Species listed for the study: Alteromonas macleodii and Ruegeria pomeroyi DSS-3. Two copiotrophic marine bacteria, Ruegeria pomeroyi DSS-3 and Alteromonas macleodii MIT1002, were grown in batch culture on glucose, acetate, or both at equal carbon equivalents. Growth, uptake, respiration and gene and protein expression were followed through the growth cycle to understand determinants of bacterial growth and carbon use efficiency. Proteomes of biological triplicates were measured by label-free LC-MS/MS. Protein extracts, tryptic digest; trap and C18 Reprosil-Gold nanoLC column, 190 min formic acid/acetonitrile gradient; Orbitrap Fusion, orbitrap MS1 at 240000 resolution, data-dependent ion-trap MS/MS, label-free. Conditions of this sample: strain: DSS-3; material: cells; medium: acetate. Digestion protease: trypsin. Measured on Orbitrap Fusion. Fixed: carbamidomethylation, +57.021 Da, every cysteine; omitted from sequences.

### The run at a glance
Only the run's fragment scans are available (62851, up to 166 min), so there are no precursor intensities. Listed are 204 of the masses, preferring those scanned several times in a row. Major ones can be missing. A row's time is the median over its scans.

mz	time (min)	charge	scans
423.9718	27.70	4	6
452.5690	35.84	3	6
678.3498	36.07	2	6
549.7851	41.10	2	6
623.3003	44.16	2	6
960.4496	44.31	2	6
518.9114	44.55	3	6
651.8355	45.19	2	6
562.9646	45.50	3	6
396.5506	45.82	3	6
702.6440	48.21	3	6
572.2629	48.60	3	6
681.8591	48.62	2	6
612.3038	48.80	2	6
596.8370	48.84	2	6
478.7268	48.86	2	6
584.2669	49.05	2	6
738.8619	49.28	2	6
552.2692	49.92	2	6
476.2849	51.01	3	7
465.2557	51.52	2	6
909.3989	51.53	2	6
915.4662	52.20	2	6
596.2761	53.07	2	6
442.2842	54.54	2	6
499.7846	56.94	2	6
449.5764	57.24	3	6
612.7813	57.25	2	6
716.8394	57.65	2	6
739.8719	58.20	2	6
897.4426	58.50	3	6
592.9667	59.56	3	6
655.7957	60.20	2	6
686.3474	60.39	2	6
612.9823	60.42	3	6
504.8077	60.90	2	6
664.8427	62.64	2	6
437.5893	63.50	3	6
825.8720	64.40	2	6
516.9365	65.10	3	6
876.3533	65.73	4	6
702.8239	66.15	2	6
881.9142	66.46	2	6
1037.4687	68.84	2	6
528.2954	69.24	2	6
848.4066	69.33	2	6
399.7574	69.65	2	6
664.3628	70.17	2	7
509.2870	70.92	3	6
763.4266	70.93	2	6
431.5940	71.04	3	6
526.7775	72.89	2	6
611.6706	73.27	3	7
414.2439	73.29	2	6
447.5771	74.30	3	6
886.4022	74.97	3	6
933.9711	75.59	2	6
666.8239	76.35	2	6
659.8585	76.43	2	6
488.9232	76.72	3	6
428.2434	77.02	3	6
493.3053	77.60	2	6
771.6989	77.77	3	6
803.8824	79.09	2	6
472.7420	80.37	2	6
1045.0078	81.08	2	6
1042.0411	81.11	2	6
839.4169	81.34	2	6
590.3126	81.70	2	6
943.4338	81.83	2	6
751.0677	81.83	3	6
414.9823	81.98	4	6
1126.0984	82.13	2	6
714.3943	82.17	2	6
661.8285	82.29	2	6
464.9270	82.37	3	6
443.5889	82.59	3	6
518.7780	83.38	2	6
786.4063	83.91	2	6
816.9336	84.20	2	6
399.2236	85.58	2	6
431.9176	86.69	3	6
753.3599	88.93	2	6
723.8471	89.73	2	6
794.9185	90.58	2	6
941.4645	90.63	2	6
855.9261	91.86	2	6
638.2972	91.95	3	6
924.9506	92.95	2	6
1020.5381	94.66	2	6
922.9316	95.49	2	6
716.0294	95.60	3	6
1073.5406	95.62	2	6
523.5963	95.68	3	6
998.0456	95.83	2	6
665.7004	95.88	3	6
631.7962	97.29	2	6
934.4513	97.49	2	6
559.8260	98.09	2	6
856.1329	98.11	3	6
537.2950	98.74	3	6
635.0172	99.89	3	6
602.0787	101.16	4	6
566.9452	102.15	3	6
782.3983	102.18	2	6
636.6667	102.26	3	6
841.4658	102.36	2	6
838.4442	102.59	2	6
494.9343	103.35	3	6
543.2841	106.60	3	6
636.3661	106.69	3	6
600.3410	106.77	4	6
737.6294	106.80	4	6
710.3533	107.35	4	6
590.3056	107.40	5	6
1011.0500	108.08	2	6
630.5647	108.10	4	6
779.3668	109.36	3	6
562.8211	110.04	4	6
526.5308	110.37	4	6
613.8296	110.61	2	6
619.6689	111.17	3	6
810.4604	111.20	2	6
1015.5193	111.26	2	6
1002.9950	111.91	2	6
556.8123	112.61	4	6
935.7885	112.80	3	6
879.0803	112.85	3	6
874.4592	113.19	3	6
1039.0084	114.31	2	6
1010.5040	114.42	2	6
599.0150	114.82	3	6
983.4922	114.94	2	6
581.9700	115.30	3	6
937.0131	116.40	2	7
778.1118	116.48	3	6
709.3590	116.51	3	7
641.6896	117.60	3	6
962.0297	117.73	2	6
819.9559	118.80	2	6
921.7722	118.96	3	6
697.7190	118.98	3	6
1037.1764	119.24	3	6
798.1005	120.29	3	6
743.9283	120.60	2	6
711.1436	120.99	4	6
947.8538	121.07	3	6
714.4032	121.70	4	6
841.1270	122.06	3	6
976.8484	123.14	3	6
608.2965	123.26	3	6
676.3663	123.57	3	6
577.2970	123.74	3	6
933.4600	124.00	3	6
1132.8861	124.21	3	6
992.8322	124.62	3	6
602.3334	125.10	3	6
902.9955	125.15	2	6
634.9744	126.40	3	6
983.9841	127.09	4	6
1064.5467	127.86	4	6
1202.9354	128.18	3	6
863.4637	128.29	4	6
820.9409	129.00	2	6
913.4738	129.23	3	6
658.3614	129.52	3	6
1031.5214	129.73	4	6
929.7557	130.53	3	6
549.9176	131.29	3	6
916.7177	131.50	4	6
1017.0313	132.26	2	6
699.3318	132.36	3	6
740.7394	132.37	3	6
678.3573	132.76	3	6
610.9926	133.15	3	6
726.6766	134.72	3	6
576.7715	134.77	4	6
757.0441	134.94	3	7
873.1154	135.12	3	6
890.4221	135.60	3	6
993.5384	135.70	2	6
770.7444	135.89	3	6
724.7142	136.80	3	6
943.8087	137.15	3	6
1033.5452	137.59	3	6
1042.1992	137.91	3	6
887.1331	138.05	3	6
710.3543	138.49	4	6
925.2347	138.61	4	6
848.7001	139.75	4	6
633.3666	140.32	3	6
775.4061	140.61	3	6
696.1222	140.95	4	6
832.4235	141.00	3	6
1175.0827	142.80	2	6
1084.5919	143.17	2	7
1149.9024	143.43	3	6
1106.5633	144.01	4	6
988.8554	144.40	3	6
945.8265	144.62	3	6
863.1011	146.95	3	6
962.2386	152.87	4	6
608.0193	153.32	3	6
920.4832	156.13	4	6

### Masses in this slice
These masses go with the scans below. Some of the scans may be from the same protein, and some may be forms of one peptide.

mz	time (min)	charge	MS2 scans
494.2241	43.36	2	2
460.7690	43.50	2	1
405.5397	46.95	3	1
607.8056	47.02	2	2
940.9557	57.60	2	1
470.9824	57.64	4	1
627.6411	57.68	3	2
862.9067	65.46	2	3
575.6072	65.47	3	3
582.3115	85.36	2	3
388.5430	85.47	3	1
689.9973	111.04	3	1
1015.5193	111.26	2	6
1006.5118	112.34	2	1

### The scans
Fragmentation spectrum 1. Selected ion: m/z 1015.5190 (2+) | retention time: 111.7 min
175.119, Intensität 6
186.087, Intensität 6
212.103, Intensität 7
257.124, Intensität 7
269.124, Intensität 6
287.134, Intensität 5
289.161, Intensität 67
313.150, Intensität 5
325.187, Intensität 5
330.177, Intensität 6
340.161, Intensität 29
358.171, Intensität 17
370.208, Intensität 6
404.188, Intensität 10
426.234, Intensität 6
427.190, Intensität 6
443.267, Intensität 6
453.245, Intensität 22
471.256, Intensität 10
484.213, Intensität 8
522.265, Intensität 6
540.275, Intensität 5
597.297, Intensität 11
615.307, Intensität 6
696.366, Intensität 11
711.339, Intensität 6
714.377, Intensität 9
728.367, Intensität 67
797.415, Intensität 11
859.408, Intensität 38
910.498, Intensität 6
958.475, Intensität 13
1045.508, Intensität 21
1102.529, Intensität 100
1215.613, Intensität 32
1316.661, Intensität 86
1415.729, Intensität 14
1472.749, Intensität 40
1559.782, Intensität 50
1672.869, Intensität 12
Assigned peaks: 175.119 is y1, 289.161 is y3, 404.188 is y4, 728.367 is y7, 859.408 is y8, 958.475 is y9, 1045.508 is y10, 1102.529 is y11, 1215.613 is y12, 1316.661 is y13, 1415.729 is y14, 1472.749 is y15, 1559.782 is y16, 1672.869 is y17, 287.134 is b4, 358.171 is b5, 471.256 is b6, 615.307 is b8, 714.377 is b9, 711.339 is y7-NH3, 212.103 is b3-H2O, 269.124 is b4-H2O, 340.161 is b5-H2O, 453.245 is b6-H2O, 540.275 is b7-H2O, 597.297 is b8-H2O, 696.366 is b9-H2O, 797.415 is b10-H2O, 910.498 is b11-H2O, 330.177 is a5, 186.087 is internal-AGG, 257.124 is internal-AGGA, 325.187 is internal-PNL
Peptide: TAGGALSGVTIGSVMPNLDGGR, probability 99%

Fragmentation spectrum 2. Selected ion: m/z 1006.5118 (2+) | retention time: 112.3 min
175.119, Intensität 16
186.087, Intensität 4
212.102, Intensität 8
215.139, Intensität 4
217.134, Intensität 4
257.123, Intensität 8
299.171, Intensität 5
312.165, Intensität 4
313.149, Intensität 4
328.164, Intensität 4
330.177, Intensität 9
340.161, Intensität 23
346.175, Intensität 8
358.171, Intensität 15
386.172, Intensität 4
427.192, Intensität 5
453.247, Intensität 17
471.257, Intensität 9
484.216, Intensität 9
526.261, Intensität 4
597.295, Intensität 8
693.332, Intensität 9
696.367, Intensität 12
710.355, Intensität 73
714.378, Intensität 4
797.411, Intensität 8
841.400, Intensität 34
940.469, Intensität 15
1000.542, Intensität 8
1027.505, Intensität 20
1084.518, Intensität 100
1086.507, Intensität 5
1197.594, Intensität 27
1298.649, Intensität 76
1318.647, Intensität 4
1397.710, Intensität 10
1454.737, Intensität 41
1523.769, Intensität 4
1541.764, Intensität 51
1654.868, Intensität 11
Against scan 1, the neutral mass is about 18.01 Da lighter. Shared peaks include that scan's b5, b6, b9 and y1. Shifted by that mass: scan 1's y4 to 386.172, y7 to 710.355, y8 to 841.400, y9 to 940.469, y10 to 1027.505.
Assigned peaks: 175.119 is y1, 386.172 is y4, 710.355 is y7, 841.400 is y8, 940.469 is y9, 1027.505 is y10, 1084.518 is y11, 1197.594 is y12, 1298.649 is y13, 1397.710 is y14, 1454.737 is y15, 1541.764 is y16, 1654.868 is y17, 358.171 is b5, 471.257 is b6, 714.378 is b9, 693.332 is y7-NH3, 1523.769 is y16-H2O, 212.102 is b3-H2O, 340.161 is b5-H2O, 453.247 is b6-H2O, 597.295 is b8-H2O, 696.367 is b9-H2O, 797.411 is b10-H2O, 330.177 is a5, 186.087 is internal-AGG, 215.139 is internal-TI, 257.123 is internal-AGGA, 299.171 is internal-GGAL
Peptide: TAGGALSGVTIGSVMPNLD(-18.01)GGR, probability 85%

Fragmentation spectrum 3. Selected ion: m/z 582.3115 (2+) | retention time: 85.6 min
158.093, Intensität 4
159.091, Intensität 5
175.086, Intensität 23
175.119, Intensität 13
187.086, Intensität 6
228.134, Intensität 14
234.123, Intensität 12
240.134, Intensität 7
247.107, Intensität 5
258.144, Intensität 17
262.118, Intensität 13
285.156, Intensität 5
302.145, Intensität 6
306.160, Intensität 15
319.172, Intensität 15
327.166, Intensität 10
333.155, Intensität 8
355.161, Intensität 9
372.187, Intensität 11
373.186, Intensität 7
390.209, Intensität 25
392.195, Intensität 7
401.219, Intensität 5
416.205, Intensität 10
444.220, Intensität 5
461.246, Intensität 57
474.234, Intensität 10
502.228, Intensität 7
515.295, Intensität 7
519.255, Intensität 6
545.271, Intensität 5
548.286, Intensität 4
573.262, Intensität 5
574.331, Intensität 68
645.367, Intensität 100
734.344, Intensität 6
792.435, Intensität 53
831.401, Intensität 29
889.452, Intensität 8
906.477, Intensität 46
Assigned peaks: 175.119 is y1, 319.172 is y3, 390.209 is y4, 461.246 is y5, 574.331 is y6, 645.367 is y7, 792.435 is y8, 906.477 is y9, 258.144 is b3, 372.187 is b4, 519.255 is b5, 158.093 is y1-NH3, 302.145 is y3-NH3, 373.186 is y4-NH3, 444.220 is y5-NH3, 889.452 is y9-NH3, 240.134 is b3-H2O, 355.161 is b4-NH3, 502.228 is b5-NH3, 573.262 is b6-NH3, 228.134 is internal-LN, 234.123 is internal-NF-CO, 262.118 is internal-NF, 285.156 is internal-GLN, 333.155 is internal-NFA
Peptide: SGLNFALAAGSR, probability 99%

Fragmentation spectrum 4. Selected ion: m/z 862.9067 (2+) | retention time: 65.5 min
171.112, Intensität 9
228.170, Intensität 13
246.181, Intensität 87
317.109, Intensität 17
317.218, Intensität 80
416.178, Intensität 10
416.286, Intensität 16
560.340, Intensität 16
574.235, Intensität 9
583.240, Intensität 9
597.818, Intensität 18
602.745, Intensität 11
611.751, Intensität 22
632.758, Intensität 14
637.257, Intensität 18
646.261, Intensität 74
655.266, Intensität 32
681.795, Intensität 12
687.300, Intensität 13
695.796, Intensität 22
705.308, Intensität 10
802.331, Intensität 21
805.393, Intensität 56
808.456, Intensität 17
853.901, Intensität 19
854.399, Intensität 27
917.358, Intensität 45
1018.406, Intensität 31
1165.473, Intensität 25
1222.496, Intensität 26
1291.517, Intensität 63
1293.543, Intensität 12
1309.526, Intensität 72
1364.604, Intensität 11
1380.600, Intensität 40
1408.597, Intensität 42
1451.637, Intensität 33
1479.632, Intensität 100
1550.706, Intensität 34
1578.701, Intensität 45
Assigned peaks: 246.181 is y2, 317.218 is y3, 416.286 is y4, 560.340 is y6, 808.456 is y8, 805.393 is y16^2, 317.109 is b4, 416.178 is b5, 687.300 is b7, 802.331 is b8, 917.358 is b9, 1018.406 is b10, 1165.473 is b11, 583.240 is b11^2, 1222.496 is b12, 611.751 is b12^2, 1309.526 is b13, 655.266 is b13^2, 1408.597 is b14, 1479.632 is b15, 1578.701 is b16, 228.170 is y2-H2O, 574.235 is b11-H2O^2, 602.745 is b12-H2O^2, 1291.517 is b13-H2O, 646.261 is b13-H2O^2, 695.796 is b14-H2O^2, 1380.600 is a14, 1451.637 is a15, 1550.706 is a16, 853.901 is parent-H2O^2, 854.399 is parent-NH3^2, 171.112 is internal-VA
Peptide: DSGGVDRDDTFGSVAVK, probability 99%

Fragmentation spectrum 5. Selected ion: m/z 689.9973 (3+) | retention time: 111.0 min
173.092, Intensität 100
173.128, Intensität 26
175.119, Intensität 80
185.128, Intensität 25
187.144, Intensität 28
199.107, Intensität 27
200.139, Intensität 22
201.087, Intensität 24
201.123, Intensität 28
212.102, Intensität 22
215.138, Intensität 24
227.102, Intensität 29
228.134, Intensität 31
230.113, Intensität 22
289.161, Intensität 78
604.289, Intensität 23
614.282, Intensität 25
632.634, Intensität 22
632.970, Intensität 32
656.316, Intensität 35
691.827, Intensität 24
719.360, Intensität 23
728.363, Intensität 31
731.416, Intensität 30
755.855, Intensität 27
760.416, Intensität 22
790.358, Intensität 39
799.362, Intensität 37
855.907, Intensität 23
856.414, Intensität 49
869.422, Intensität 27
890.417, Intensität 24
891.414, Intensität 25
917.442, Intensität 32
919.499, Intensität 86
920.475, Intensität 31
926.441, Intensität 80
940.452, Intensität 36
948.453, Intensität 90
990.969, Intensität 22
Assigned peaks: 175.119 is y1, 289.161 is y3, 755.855 is y15^2, 799.362 is y16^2, 855.907 is y17^2, 948.453 is y20^2, 632.634 is y20^3, 656.316 is y21^3, 173.092 is b2, 230.113 is b3, 790.358 is y16-H2O^2, 212.102 is b3-H2O, 632.970 is y20^3 iso1
Peptide: TAGGALSGVTIGSVMPNLDGGR plus a calcium ion in place of two protons (+37.947 Da), site not determined, probability 40%

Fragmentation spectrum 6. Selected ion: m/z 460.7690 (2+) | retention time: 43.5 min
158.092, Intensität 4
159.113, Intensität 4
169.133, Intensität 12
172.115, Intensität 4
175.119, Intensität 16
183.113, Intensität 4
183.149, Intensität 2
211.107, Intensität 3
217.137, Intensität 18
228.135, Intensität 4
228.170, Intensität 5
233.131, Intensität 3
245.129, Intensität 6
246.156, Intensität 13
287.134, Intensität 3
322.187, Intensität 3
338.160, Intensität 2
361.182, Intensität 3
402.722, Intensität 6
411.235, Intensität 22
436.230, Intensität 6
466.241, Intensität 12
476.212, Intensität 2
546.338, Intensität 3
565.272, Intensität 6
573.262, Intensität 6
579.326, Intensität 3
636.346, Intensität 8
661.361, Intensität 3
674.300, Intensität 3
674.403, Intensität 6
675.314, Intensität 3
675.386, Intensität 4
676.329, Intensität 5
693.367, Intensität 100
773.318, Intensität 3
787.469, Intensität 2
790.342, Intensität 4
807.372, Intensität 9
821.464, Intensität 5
Assigned peaks: 175.119 is y1, 466.241 is y4, 579.326 is y5, 636.346 is y6, 693.367 is y7, 821.464 is y8, 411.235 is y8^2, 228.170 is b2, 158.092 is y1-NH3, 402.722 is y8-NH3^2, 228.135 is internal-GGI
Peptide: VKGGIGFSR, probability 99%

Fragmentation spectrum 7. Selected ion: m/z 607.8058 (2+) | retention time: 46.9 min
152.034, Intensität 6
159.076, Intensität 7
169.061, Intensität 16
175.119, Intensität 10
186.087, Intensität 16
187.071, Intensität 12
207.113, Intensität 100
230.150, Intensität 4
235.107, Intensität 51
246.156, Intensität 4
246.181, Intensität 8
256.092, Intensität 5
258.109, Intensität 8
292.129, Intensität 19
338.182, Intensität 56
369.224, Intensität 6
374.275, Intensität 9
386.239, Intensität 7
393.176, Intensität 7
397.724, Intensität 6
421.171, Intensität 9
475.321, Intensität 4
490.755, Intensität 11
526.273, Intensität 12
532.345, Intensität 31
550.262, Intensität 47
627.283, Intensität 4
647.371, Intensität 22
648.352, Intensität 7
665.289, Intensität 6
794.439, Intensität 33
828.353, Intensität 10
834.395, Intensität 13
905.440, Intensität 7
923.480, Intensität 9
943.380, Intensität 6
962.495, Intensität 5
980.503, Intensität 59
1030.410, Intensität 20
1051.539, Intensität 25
Assigned peaks: 246.181 is y2, 374.275 is y3, 475.321 is y4, 532.345 is y5, 647.371 is y6, 794.439 is y7, 397.724 is y7^2, 923.480 is y8, 980.503 is y9, 490.755 is y9^2, 1051.539 is y10, 526.273 is y10^2, 235.107 is b2, 292.129 is b3, 421.171 is b4, 962.495 is y9-H2O, 207.113 is a2, 393.176 is a4, 159.076 is internal-GT, 169.061 is internal-GE-H2O, 187.071 is internal-GE, 230.150 is internal-TK, 258.109 is internal-AGE, 386.239 is internal-GTKV
Peptide: YAGEFDGTKVK, probability 99%
Looks chimeric with: GQSDYDPDYR (2+), giving 175.119 is y1, 186.087 is b2, 338.182 is y2, 550.262 is y4, 665.289 is y5, 828.353 is y6, 943.380 is y7, 1030.410 is y8

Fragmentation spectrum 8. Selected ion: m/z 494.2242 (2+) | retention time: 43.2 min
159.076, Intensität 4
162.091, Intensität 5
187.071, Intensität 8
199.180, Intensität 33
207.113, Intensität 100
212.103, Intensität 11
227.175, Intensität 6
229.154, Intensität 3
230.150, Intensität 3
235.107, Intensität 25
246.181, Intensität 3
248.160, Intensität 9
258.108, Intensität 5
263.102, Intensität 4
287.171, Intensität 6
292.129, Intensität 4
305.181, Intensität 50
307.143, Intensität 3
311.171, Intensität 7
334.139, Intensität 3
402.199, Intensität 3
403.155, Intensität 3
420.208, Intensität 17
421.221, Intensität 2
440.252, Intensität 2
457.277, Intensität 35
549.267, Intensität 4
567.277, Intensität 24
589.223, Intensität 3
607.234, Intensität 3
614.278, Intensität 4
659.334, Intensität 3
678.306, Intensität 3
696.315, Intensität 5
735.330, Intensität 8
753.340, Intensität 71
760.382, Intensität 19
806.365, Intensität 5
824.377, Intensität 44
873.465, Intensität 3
Against scan 7, this peptide measures about 227.16 Da lighter. Shared peaks include that scan's b2 and b3. Moved by the same mass: scan 7's y4 to 248.160 (y2 here), y5 to 305.181 (y3 here), y6 to 420.208 (y4 here), y7 to 567.277 (y5 here), y8 to 696.315 (y6 here).
Assigned peaks: 248.160 is y2, 305.181 is y3, 420.208 is y4, 567.277 is y5, 696.315 is y6, 753.340 is y7, 824.377 is y8, 235.107 is b2, 292.129 is b3, 230.150 is y2-H2O, 287.171 is y3-H2O, 402.199 is y4-H2O, 549.267 is y5-H2O, 678.306 is y6-H2O, 735.330 is y7-H2O, 806.365 is y8-H2O, 207.113 is a2, 159.076 is internal-GT, 187.071 is internal-GE, 258.108 is internal-AGE, 263.102 is internal-FD, 334.139 is internal-GEF
Peptide: YAGEFDGTK, probability 99%
Looks chimeric with: IITSDPNVK (2+), giving 227.175 is b2, 246.181 is y2, 457.277 is y4, 659.334 is y6, 760.382 is y7, 873.465 is y8

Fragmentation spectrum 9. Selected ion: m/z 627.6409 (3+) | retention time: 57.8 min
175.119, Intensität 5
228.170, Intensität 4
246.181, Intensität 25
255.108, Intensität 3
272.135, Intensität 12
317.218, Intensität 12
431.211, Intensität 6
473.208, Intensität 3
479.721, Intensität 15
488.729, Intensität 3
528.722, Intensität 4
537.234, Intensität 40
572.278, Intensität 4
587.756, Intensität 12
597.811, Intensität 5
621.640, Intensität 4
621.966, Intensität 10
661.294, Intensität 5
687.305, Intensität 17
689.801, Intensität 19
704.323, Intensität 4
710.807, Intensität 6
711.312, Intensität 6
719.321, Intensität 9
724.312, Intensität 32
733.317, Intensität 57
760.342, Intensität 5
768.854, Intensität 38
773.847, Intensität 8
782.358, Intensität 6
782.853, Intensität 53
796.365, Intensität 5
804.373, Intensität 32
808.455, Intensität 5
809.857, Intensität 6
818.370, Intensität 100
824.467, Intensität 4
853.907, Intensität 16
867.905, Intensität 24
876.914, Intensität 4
Compared with scan 4, this peptide measures about 156.10 Da heavier. Shared peaks include scan 4's y2, y3 and y8. Shifted by that mass, divided by the ion's charge: that scan's b4 to 473.208 (b5 here), b5 to 572.278 (b6 here), b11^2 to 661.294 (b12^2 here), b12^2 to 689.801 (b13^2 here), b13^2 to 733.317 (b14^2 here).
Assigned peaks: 246.181 is y2, 317.218 is y3, 808.455 is y8, 597.811 is y11^2, 272.135 is b2, 473.208 is b5, 572.278 is b6, 687.305 is b7, 479.721 is b9^2, 537.234 is b10^2, 587.756 is b11^2, 661.294 is b12^2, 689.801 is b13^2, 733.317 is b14^2, 782.853 is b15^2, 818.370 is b16^2, 867.905 is b17^2, 228.170 is y2-H2O, 853.907 is y17-H2O^2, 255.108 is b2-NH3, 528.722 is b10-NH3^2, 724.312 is b14-H2O^2, 773.847 is b15-H2O^2, 809.857 is b16-NH3^2, 621.640 is parent-H2O^3, 621.966 is parent-NH3^3
Peptide: RDSGGVDRDDTFGSVAVK, probability 99%

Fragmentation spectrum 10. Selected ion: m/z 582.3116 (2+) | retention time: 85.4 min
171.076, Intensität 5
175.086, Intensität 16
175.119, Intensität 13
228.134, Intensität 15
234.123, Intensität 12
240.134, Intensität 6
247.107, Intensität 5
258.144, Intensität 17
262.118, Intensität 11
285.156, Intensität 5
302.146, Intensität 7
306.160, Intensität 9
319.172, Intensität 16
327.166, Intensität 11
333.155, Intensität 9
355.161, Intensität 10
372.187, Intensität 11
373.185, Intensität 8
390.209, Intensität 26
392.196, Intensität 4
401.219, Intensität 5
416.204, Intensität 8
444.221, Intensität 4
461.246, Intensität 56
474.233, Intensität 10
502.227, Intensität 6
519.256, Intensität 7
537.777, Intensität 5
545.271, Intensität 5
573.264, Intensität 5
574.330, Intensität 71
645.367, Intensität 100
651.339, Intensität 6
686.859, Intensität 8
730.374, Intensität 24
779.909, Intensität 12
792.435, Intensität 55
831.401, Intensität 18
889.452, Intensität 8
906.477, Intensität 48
The same precursor as scan 3 and at about the same time. The peaks in common include scan 3's y1, y3, y4, y5, y6, y7, y8 and y9.
Assigned peaks: 175.119 is y1, 319.172 is y3, 390.209 is y4, 461.246 is y5, 574.330 is y6, 645.367 is y7, 792.435 is y8, 906.477 is y9, 258.144 is b3, 372.187 is b4, 519.256 is b5, 302.146 is y3-NH3, 373.185 is y4-NH3, 444.221 is y5-NH3, 889.452 is y9-NH3, 240.134 is b3-H2O, 355.161 is b4-NH3, 502.227 is b5-NH3, 573.264 is b6-NH3, 228.134 is internal-LN, 234.123 is internal-NF-CO, 262.118 is internal-NF, 285.156 is internal-GLN, 333.155 is internal-NFA
Peptide: SGLNFALAAGSR, probability 99%

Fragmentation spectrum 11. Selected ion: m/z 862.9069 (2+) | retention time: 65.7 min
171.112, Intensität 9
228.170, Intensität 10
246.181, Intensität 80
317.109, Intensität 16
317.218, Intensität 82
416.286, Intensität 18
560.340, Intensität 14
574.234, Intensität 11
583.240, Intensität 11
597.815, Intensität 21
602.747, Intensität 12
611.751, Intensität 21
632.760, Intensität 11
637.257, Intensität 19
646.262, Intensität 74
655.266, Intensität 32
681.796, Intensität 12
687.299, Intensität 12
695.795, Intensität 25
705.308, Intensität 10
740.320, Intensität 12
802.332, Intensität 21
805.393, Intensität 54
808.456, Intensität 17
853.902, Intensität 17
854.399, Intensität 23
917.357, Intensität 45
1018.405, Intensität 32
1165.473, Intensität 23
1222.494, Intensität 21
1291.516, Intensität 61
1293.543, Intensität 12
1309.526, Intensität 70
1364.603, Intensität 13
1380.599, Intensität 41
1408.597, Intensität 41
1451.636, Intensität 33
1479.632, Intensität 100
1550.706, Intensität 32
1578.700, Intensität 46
Same precursor as scan 4 and at about the same time. Recurring here: that scan's b15, b16, y2, y3, y4, y6, y8 and y16^2.
Assigned peaks: 246.181 is y2, 317.218 is y3, 416.286 is y4, 560.340 is y6, 808.456 is y8, 805.393 is y16^2, 317.109 is b4, 687.299 is b7, 802.332 is b8, 917.357 is b9, 1018.405 is b10, 1165.473 is b11, 583.240 is b11^2, 1222.494 is b12, 611.751 is b12^2, 1309.526 is b13, 655.266 is b13^2, 1408.597 is b14, 1479.632 is b15, 740.320 is b15^2, 1578.700 is b16, 228.170 is y2-H2O, 574.234 is b11-H2O^2, 602.747 is b12-H2O^2, 1291.516 is b13-H2O, 646.262 is b13-H2O^2, 695.795 is b14-H2O^2, 1380.599 is a14, 1451.636 is a15, 1550.706 is a16, 853.902 is parent-H2O^2, 854.399 is parent-NH3^2, 171.112 is internal-VA
Peptide: DSGGVDRDDTFGSVAVK, probability 99%

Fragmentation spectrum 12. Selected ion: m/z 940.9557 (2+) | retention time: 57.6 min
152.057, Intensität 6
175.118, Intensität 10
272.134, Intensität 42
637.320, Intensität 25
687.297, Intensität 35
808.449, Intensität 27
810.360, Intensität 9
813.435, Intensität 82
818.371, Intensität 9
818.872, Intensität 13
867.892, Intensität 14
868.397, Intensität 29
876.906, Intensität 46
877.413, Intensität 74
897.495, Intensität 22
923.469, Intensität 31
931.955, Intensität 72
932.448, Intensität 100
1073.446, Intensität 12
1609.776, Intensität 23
Same neutral mass as scan 9, at another charge and at about the same time. Recurring here: that scan's b2, b7, b16^2, b17^2 and y8.
Assigned peaks: 808.449 is y8, 923.469 is y9, 1609.776 is y16, 272.134 is b2, 687.297 is b7, 1073.446 is b10, 818.371 is b16^2, 867.892 is b17^2, 931.955 is parent-H2O^2, 932.448 is parent-NH3^2, 818.872 is b16^2 iso1, 868.397 is b17^2 iso1
Peptide: RDSGGVDRDDTFGSVAVK, probability 90%

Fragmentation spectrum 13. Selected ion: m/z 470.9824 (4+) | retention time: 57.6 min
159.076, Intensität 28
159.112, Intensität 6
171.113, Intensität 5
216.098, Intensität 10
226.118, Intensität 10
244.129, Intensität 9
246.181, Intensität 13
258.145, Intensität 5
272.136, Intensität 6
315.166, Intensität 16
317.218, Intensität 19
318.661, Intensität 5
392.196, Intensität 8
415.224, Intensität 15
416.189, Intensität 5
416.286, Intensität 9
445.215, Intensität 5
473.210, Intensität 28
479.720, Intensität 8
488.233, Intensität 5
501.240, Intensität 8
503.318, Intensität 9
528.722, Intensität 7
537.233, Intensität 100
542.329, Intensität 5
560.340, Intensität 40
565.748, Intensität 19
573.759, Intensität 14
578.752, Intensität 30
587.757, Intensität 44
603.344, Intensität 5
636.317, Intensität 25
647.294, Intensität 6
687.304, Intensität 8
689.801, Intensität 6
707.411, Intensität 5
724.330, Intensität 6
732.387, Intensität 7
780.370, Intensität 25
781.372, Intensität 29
The same neutral mass as scan 9, in a different charge state and at about the same time. The peaks in common include that scan's b5, b7, b9^2, b10^2, b11^2, b13^2, y2 and y3.
Assigned peaks: 246.181 is y2, 317.218 is y3, 159.112 is y3^2, 416.286 is y4, 503.318 is y5, 560.340 is y6, 707.411 is y7, 272.136 is b2, 416.189 is b4, 473.210 is b5, 687.304 is b7, 479.720 is b9^2, 537.233 is b10^2, 587.757 is b11^2, 689.801 is b13^2, 542.329 is y6-H2O, 528.722 is b10-NH3^2, 578.752 is b11-H2O^2, 445.215 is a5, 171.113 is internal-VA, 226.118 is internal-GSV-H2O, 244.129 is internal-GSV, 258.145 is internal-SVA, 315.166 is internal-GSVA
Peptide: RDSGGVDRDDTFGSVAVK, probability 99%
Looks chimeric with: SAGSPFGGMK (2+), giving 159.076 is b2, 216.098 is b3, 392.196 is y4, 636.317 is y6, 780.370 is y8

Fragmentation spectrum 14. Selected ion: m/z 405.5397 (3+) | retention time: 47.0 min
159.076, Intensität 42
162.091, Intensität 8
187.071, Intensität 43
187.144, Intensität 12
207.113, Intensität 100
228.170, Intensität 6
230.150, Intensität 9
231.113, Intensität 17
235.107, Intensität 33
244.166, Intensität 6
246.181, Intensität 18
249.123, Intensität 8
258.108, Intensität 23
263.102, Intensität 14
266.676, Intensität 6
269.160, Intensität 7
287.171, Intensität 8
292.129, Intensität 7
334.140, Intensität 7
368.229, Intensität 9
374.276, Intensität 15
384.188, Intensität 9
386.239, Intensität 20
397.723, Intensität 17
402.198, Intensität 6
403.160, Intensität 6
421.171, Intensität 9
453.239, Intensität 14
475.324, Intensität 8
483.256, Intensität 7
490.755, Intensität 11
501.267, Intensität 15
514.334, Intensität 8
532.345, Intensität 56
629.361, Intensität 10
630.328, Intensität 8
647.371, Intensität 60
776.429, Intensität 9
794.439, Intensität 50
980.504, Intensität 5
Same neutral mass as scan 7, at another charge and at about the same time. Shared peaks include scan 7's y3, y4, y5, y6, y7, y7^2, y9 and y9^2.
Assigned peaks: 246.181 is y2, 374.276 is y3, 475.324 is y4, 532.345 is y5, 266.676 is y5^2, 647.371 is y6, 794.439 is y7, 397.723 is y7^2, 980.504 is y9, 490.755 is y9^2, 235.107 is b2, 292.129 is b3, 421.171 is b4, 228.170 is y2-H2O, 514.334 is y5-H2O, 629.361 is y6-H2O, 776.429 is y7-H2O, 453.239 is y8-H2O^2, 403.160 is b4-H2O, 207.113 is a2, 159.076 is internal-GT, 187.071 is internal-GE, 230.150 is internal-TK, 258.108 is internal-AGE, 263.102 is internal-FD, 269.160 is internal-GTK-H2O, 287.171 is internal-GTK, 334.140 is internal-GEF, 386.239 is internal-GTKV, 402.198 is internal-DGTK
Peptide: YAGEFDGTKVK, probability 99%

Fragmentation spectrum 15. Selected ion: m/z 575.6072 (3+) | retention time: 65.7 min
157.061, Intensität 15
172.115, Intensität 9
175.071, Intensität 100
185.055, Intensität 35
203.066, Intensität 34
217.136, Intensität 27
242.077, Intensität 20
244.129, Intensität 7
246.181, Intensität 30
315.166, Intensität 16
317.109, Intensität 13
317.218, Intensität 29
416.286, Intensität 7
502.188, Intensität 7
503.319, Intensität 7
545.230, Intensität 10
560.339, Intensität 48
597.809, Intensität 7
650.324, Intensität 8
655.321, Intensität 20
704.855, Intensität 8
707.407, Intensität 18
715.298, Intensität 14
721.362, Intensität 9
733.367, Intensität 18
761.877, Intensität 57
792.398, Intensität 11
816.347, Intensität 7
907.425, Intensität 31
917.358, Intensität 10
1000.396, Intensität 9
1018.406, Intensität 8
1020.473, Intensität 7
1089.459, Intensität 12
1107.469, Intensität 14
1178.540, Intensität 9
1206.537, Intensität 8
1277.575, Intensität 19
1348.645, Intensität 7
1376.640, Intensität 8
Same neutral mass as scan 11, at another charge and at about the same time. Shared peaks include that scan's b4, b9, b10, y2, y3, y4 and y6.
Assigned peaks: 246.181 is y2, 317.218 is y3, 416.286 is y4, 503.319 is y5, 560.339 is y6, 707.407 is y7, 597.809 is y11^2, 655.321 is y12^2, 704.855 is y13^2, 733.367 is y14^2, 761.877 is y15^2, 203.066 is b2, 317.109 is b4, 917.358 is b9, 1018.406 is b10, 185.055 is b2-H2O, 242.077 is b3-H2O, 1000.396 is b10-H2O, 175.071 is a2, 244.129 is internal-GSV, 315.166 is internal-GSVA, 502.188 is internal-DRDD
Peptide: DSGGVDRDDTFGSVAVK, probability 99%

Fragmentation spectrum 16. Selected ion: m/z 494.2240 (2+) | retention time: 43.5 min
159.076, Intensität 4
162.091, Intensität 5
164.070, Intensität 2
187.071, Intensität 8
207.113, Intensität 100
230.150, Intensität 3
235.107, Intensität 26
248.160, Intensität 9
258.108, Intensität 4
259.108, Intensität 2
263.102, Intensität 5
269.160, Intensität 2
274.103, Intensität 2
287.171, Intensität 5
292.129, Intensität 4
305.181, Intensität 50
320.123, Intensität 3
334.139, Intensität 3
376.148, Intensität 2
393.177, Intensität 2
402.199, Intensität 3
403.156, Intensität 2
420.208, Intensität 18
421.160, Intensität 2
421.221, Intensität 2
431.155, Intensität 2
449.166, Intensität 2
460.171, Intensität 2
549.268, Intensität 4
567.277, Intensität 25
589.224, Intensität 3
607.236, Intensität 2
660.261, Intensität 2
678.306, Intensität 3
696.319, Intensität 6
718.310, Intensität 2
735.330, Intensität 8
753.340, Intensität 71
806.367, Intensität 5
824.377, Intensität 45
Same precursor as scan 8 and at about the same time. The peaks in common include scan 8's b3, y2, y3, y4, y5, y6, y7 and y8.
Assigned peaks: 248.160 is y2, 305.181 is y3, 420.208 is y4, 567.277 is y5, 696.319 is y6, 753.340 is y7, 824.377 is y8, 235.107 is b2, 292.129 is b3, 230.150 is y2-H2O, 287.171 is y3-H2O, 402.199 is y4-H2O, 549.268 is y5-H2O, 678.306 is y6-H2O, 735.330 is y7-H2O, 806.367 is y8-H2O, 207.113 is a2, 159.076 is internal-GT, 187.071 is internal-GE, 258.108 is internal-AGE, 263.102 is internal-FD, 274.103 is internal-DGT, 320.123 is internal-FDG, 334.139 is internal-GEF, 449.166 is internal-GEFD
Peptide: YAGEFDGTK, probability 99%

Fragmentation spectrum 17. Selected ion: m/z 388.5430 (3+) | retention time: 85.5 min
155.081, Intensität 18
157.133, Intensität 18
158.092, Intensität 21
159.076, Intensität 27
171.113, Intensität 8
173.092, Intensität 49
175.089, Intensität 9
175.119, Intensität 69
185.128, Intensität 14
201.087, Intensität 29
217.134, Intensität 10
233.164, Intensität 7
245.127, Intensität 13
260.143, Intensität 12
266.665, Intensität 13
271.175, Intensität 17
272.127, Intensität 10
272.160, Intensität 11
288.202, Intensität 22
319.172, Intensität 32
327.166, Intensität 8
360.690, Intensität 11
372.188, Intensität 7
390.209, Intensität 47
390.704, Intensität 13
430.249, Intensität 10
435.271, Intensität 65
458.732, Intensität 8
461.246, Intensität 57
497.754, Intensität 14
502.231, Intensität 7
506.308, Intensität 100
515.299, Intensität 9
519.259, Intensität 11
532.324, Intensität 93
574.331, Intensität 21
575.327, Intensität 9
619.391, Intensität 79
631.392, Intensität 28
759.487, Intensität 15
The same neutral mass as scan 3, in a different charge state and at about the same time. Shared peaks include scan 3's b4, b5, y1, y3, y4, y5 and y6.
Assigned peaks: 175.119 is y1, 319.172 is y3, 390.209 is y4, 461.246 is y5, 574.331 is y6, 372.188 is b4, 519.259 is b5, 158.092 is y1-NH3, 245.127 is y2-NH3, 502.231 is b5-NH3
Peptide: SGLNFALAAGSR, probability 99%
Looks chimeric with: AEAMKVPFLR (3+), giving 201.087 is b2, 288.202 is y2, 435.271 is y3, 532.324 is y4, 631.392 is y5, 759.487 is y6

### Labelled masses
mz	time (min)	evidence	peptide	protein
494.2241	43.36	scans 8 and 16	YAGEFDGTK	Porin domain-containing protein (Q5LR41)
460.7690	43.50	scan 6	VKGGIGFSR	Porin domain-containing protein (Q5LR41)
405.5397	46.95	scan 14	YAGEFDGTKVK	Porin domain-containing protein (Q5LR41)
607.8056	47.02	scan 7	YAGEFDGTKVK	Porin domain-containing protein (Q5LR41)
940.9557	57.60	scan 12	RDSGGVDRDDTFGSVAVK	Porin domain-containing protein (Q5LR41)
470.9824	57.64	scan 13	RDSGGVDRDDTFGSVAVK	Porin domain-containing protein (Q5LR41)
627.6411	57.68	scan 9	RDSGGVDRDDTFGSVAVK	Porin domain-containing protein (Q5LR41)
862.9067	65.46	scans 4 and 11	DSGGVDRDDTFGSVAVK	Porin domain-containing protein (Q5LR41)
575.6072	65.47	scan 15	DSGGVDRDDTFGSVAVK	Porin domain-containing protein (Q5LR41)
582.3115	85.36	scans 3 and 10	SGLNFALAAGSR	Porin domain-containing protein (Q5LR41)
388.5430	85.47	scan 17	SGLNFALAAGSR	Porin domain-containing protein (Q5LR41)
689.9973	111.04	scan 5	TAGGALSGVTIGSVMPNLDGGR and a calcium ion in place of two protons (+37.947 Da), position not fixed by the fragments (only a guess)	Porin domain-containing protein (Q5LR41), if the peptide is right
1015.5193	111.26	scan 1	TAGGALSGVTIGSVMPNLDGGR	Porin domain-containing protein (Q5LR41)
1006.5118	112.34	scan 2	TAGGALSGVTIGSVMPNLD(-18.01)GGR	Porin domain-containing protein (Q5LR41)

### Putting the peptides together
- Scans 1, 2, 3, 4, 6, 7, 8, 9, 10, 11, 12, 13, 14, 15, 16 and 17: 7 peptides of Porin domain-containing protein (SPO2290, Q5LR41). These scans cover residues 168-189, 229-264 and 267-278 of its 368 residues. Scan 5 may belong here too.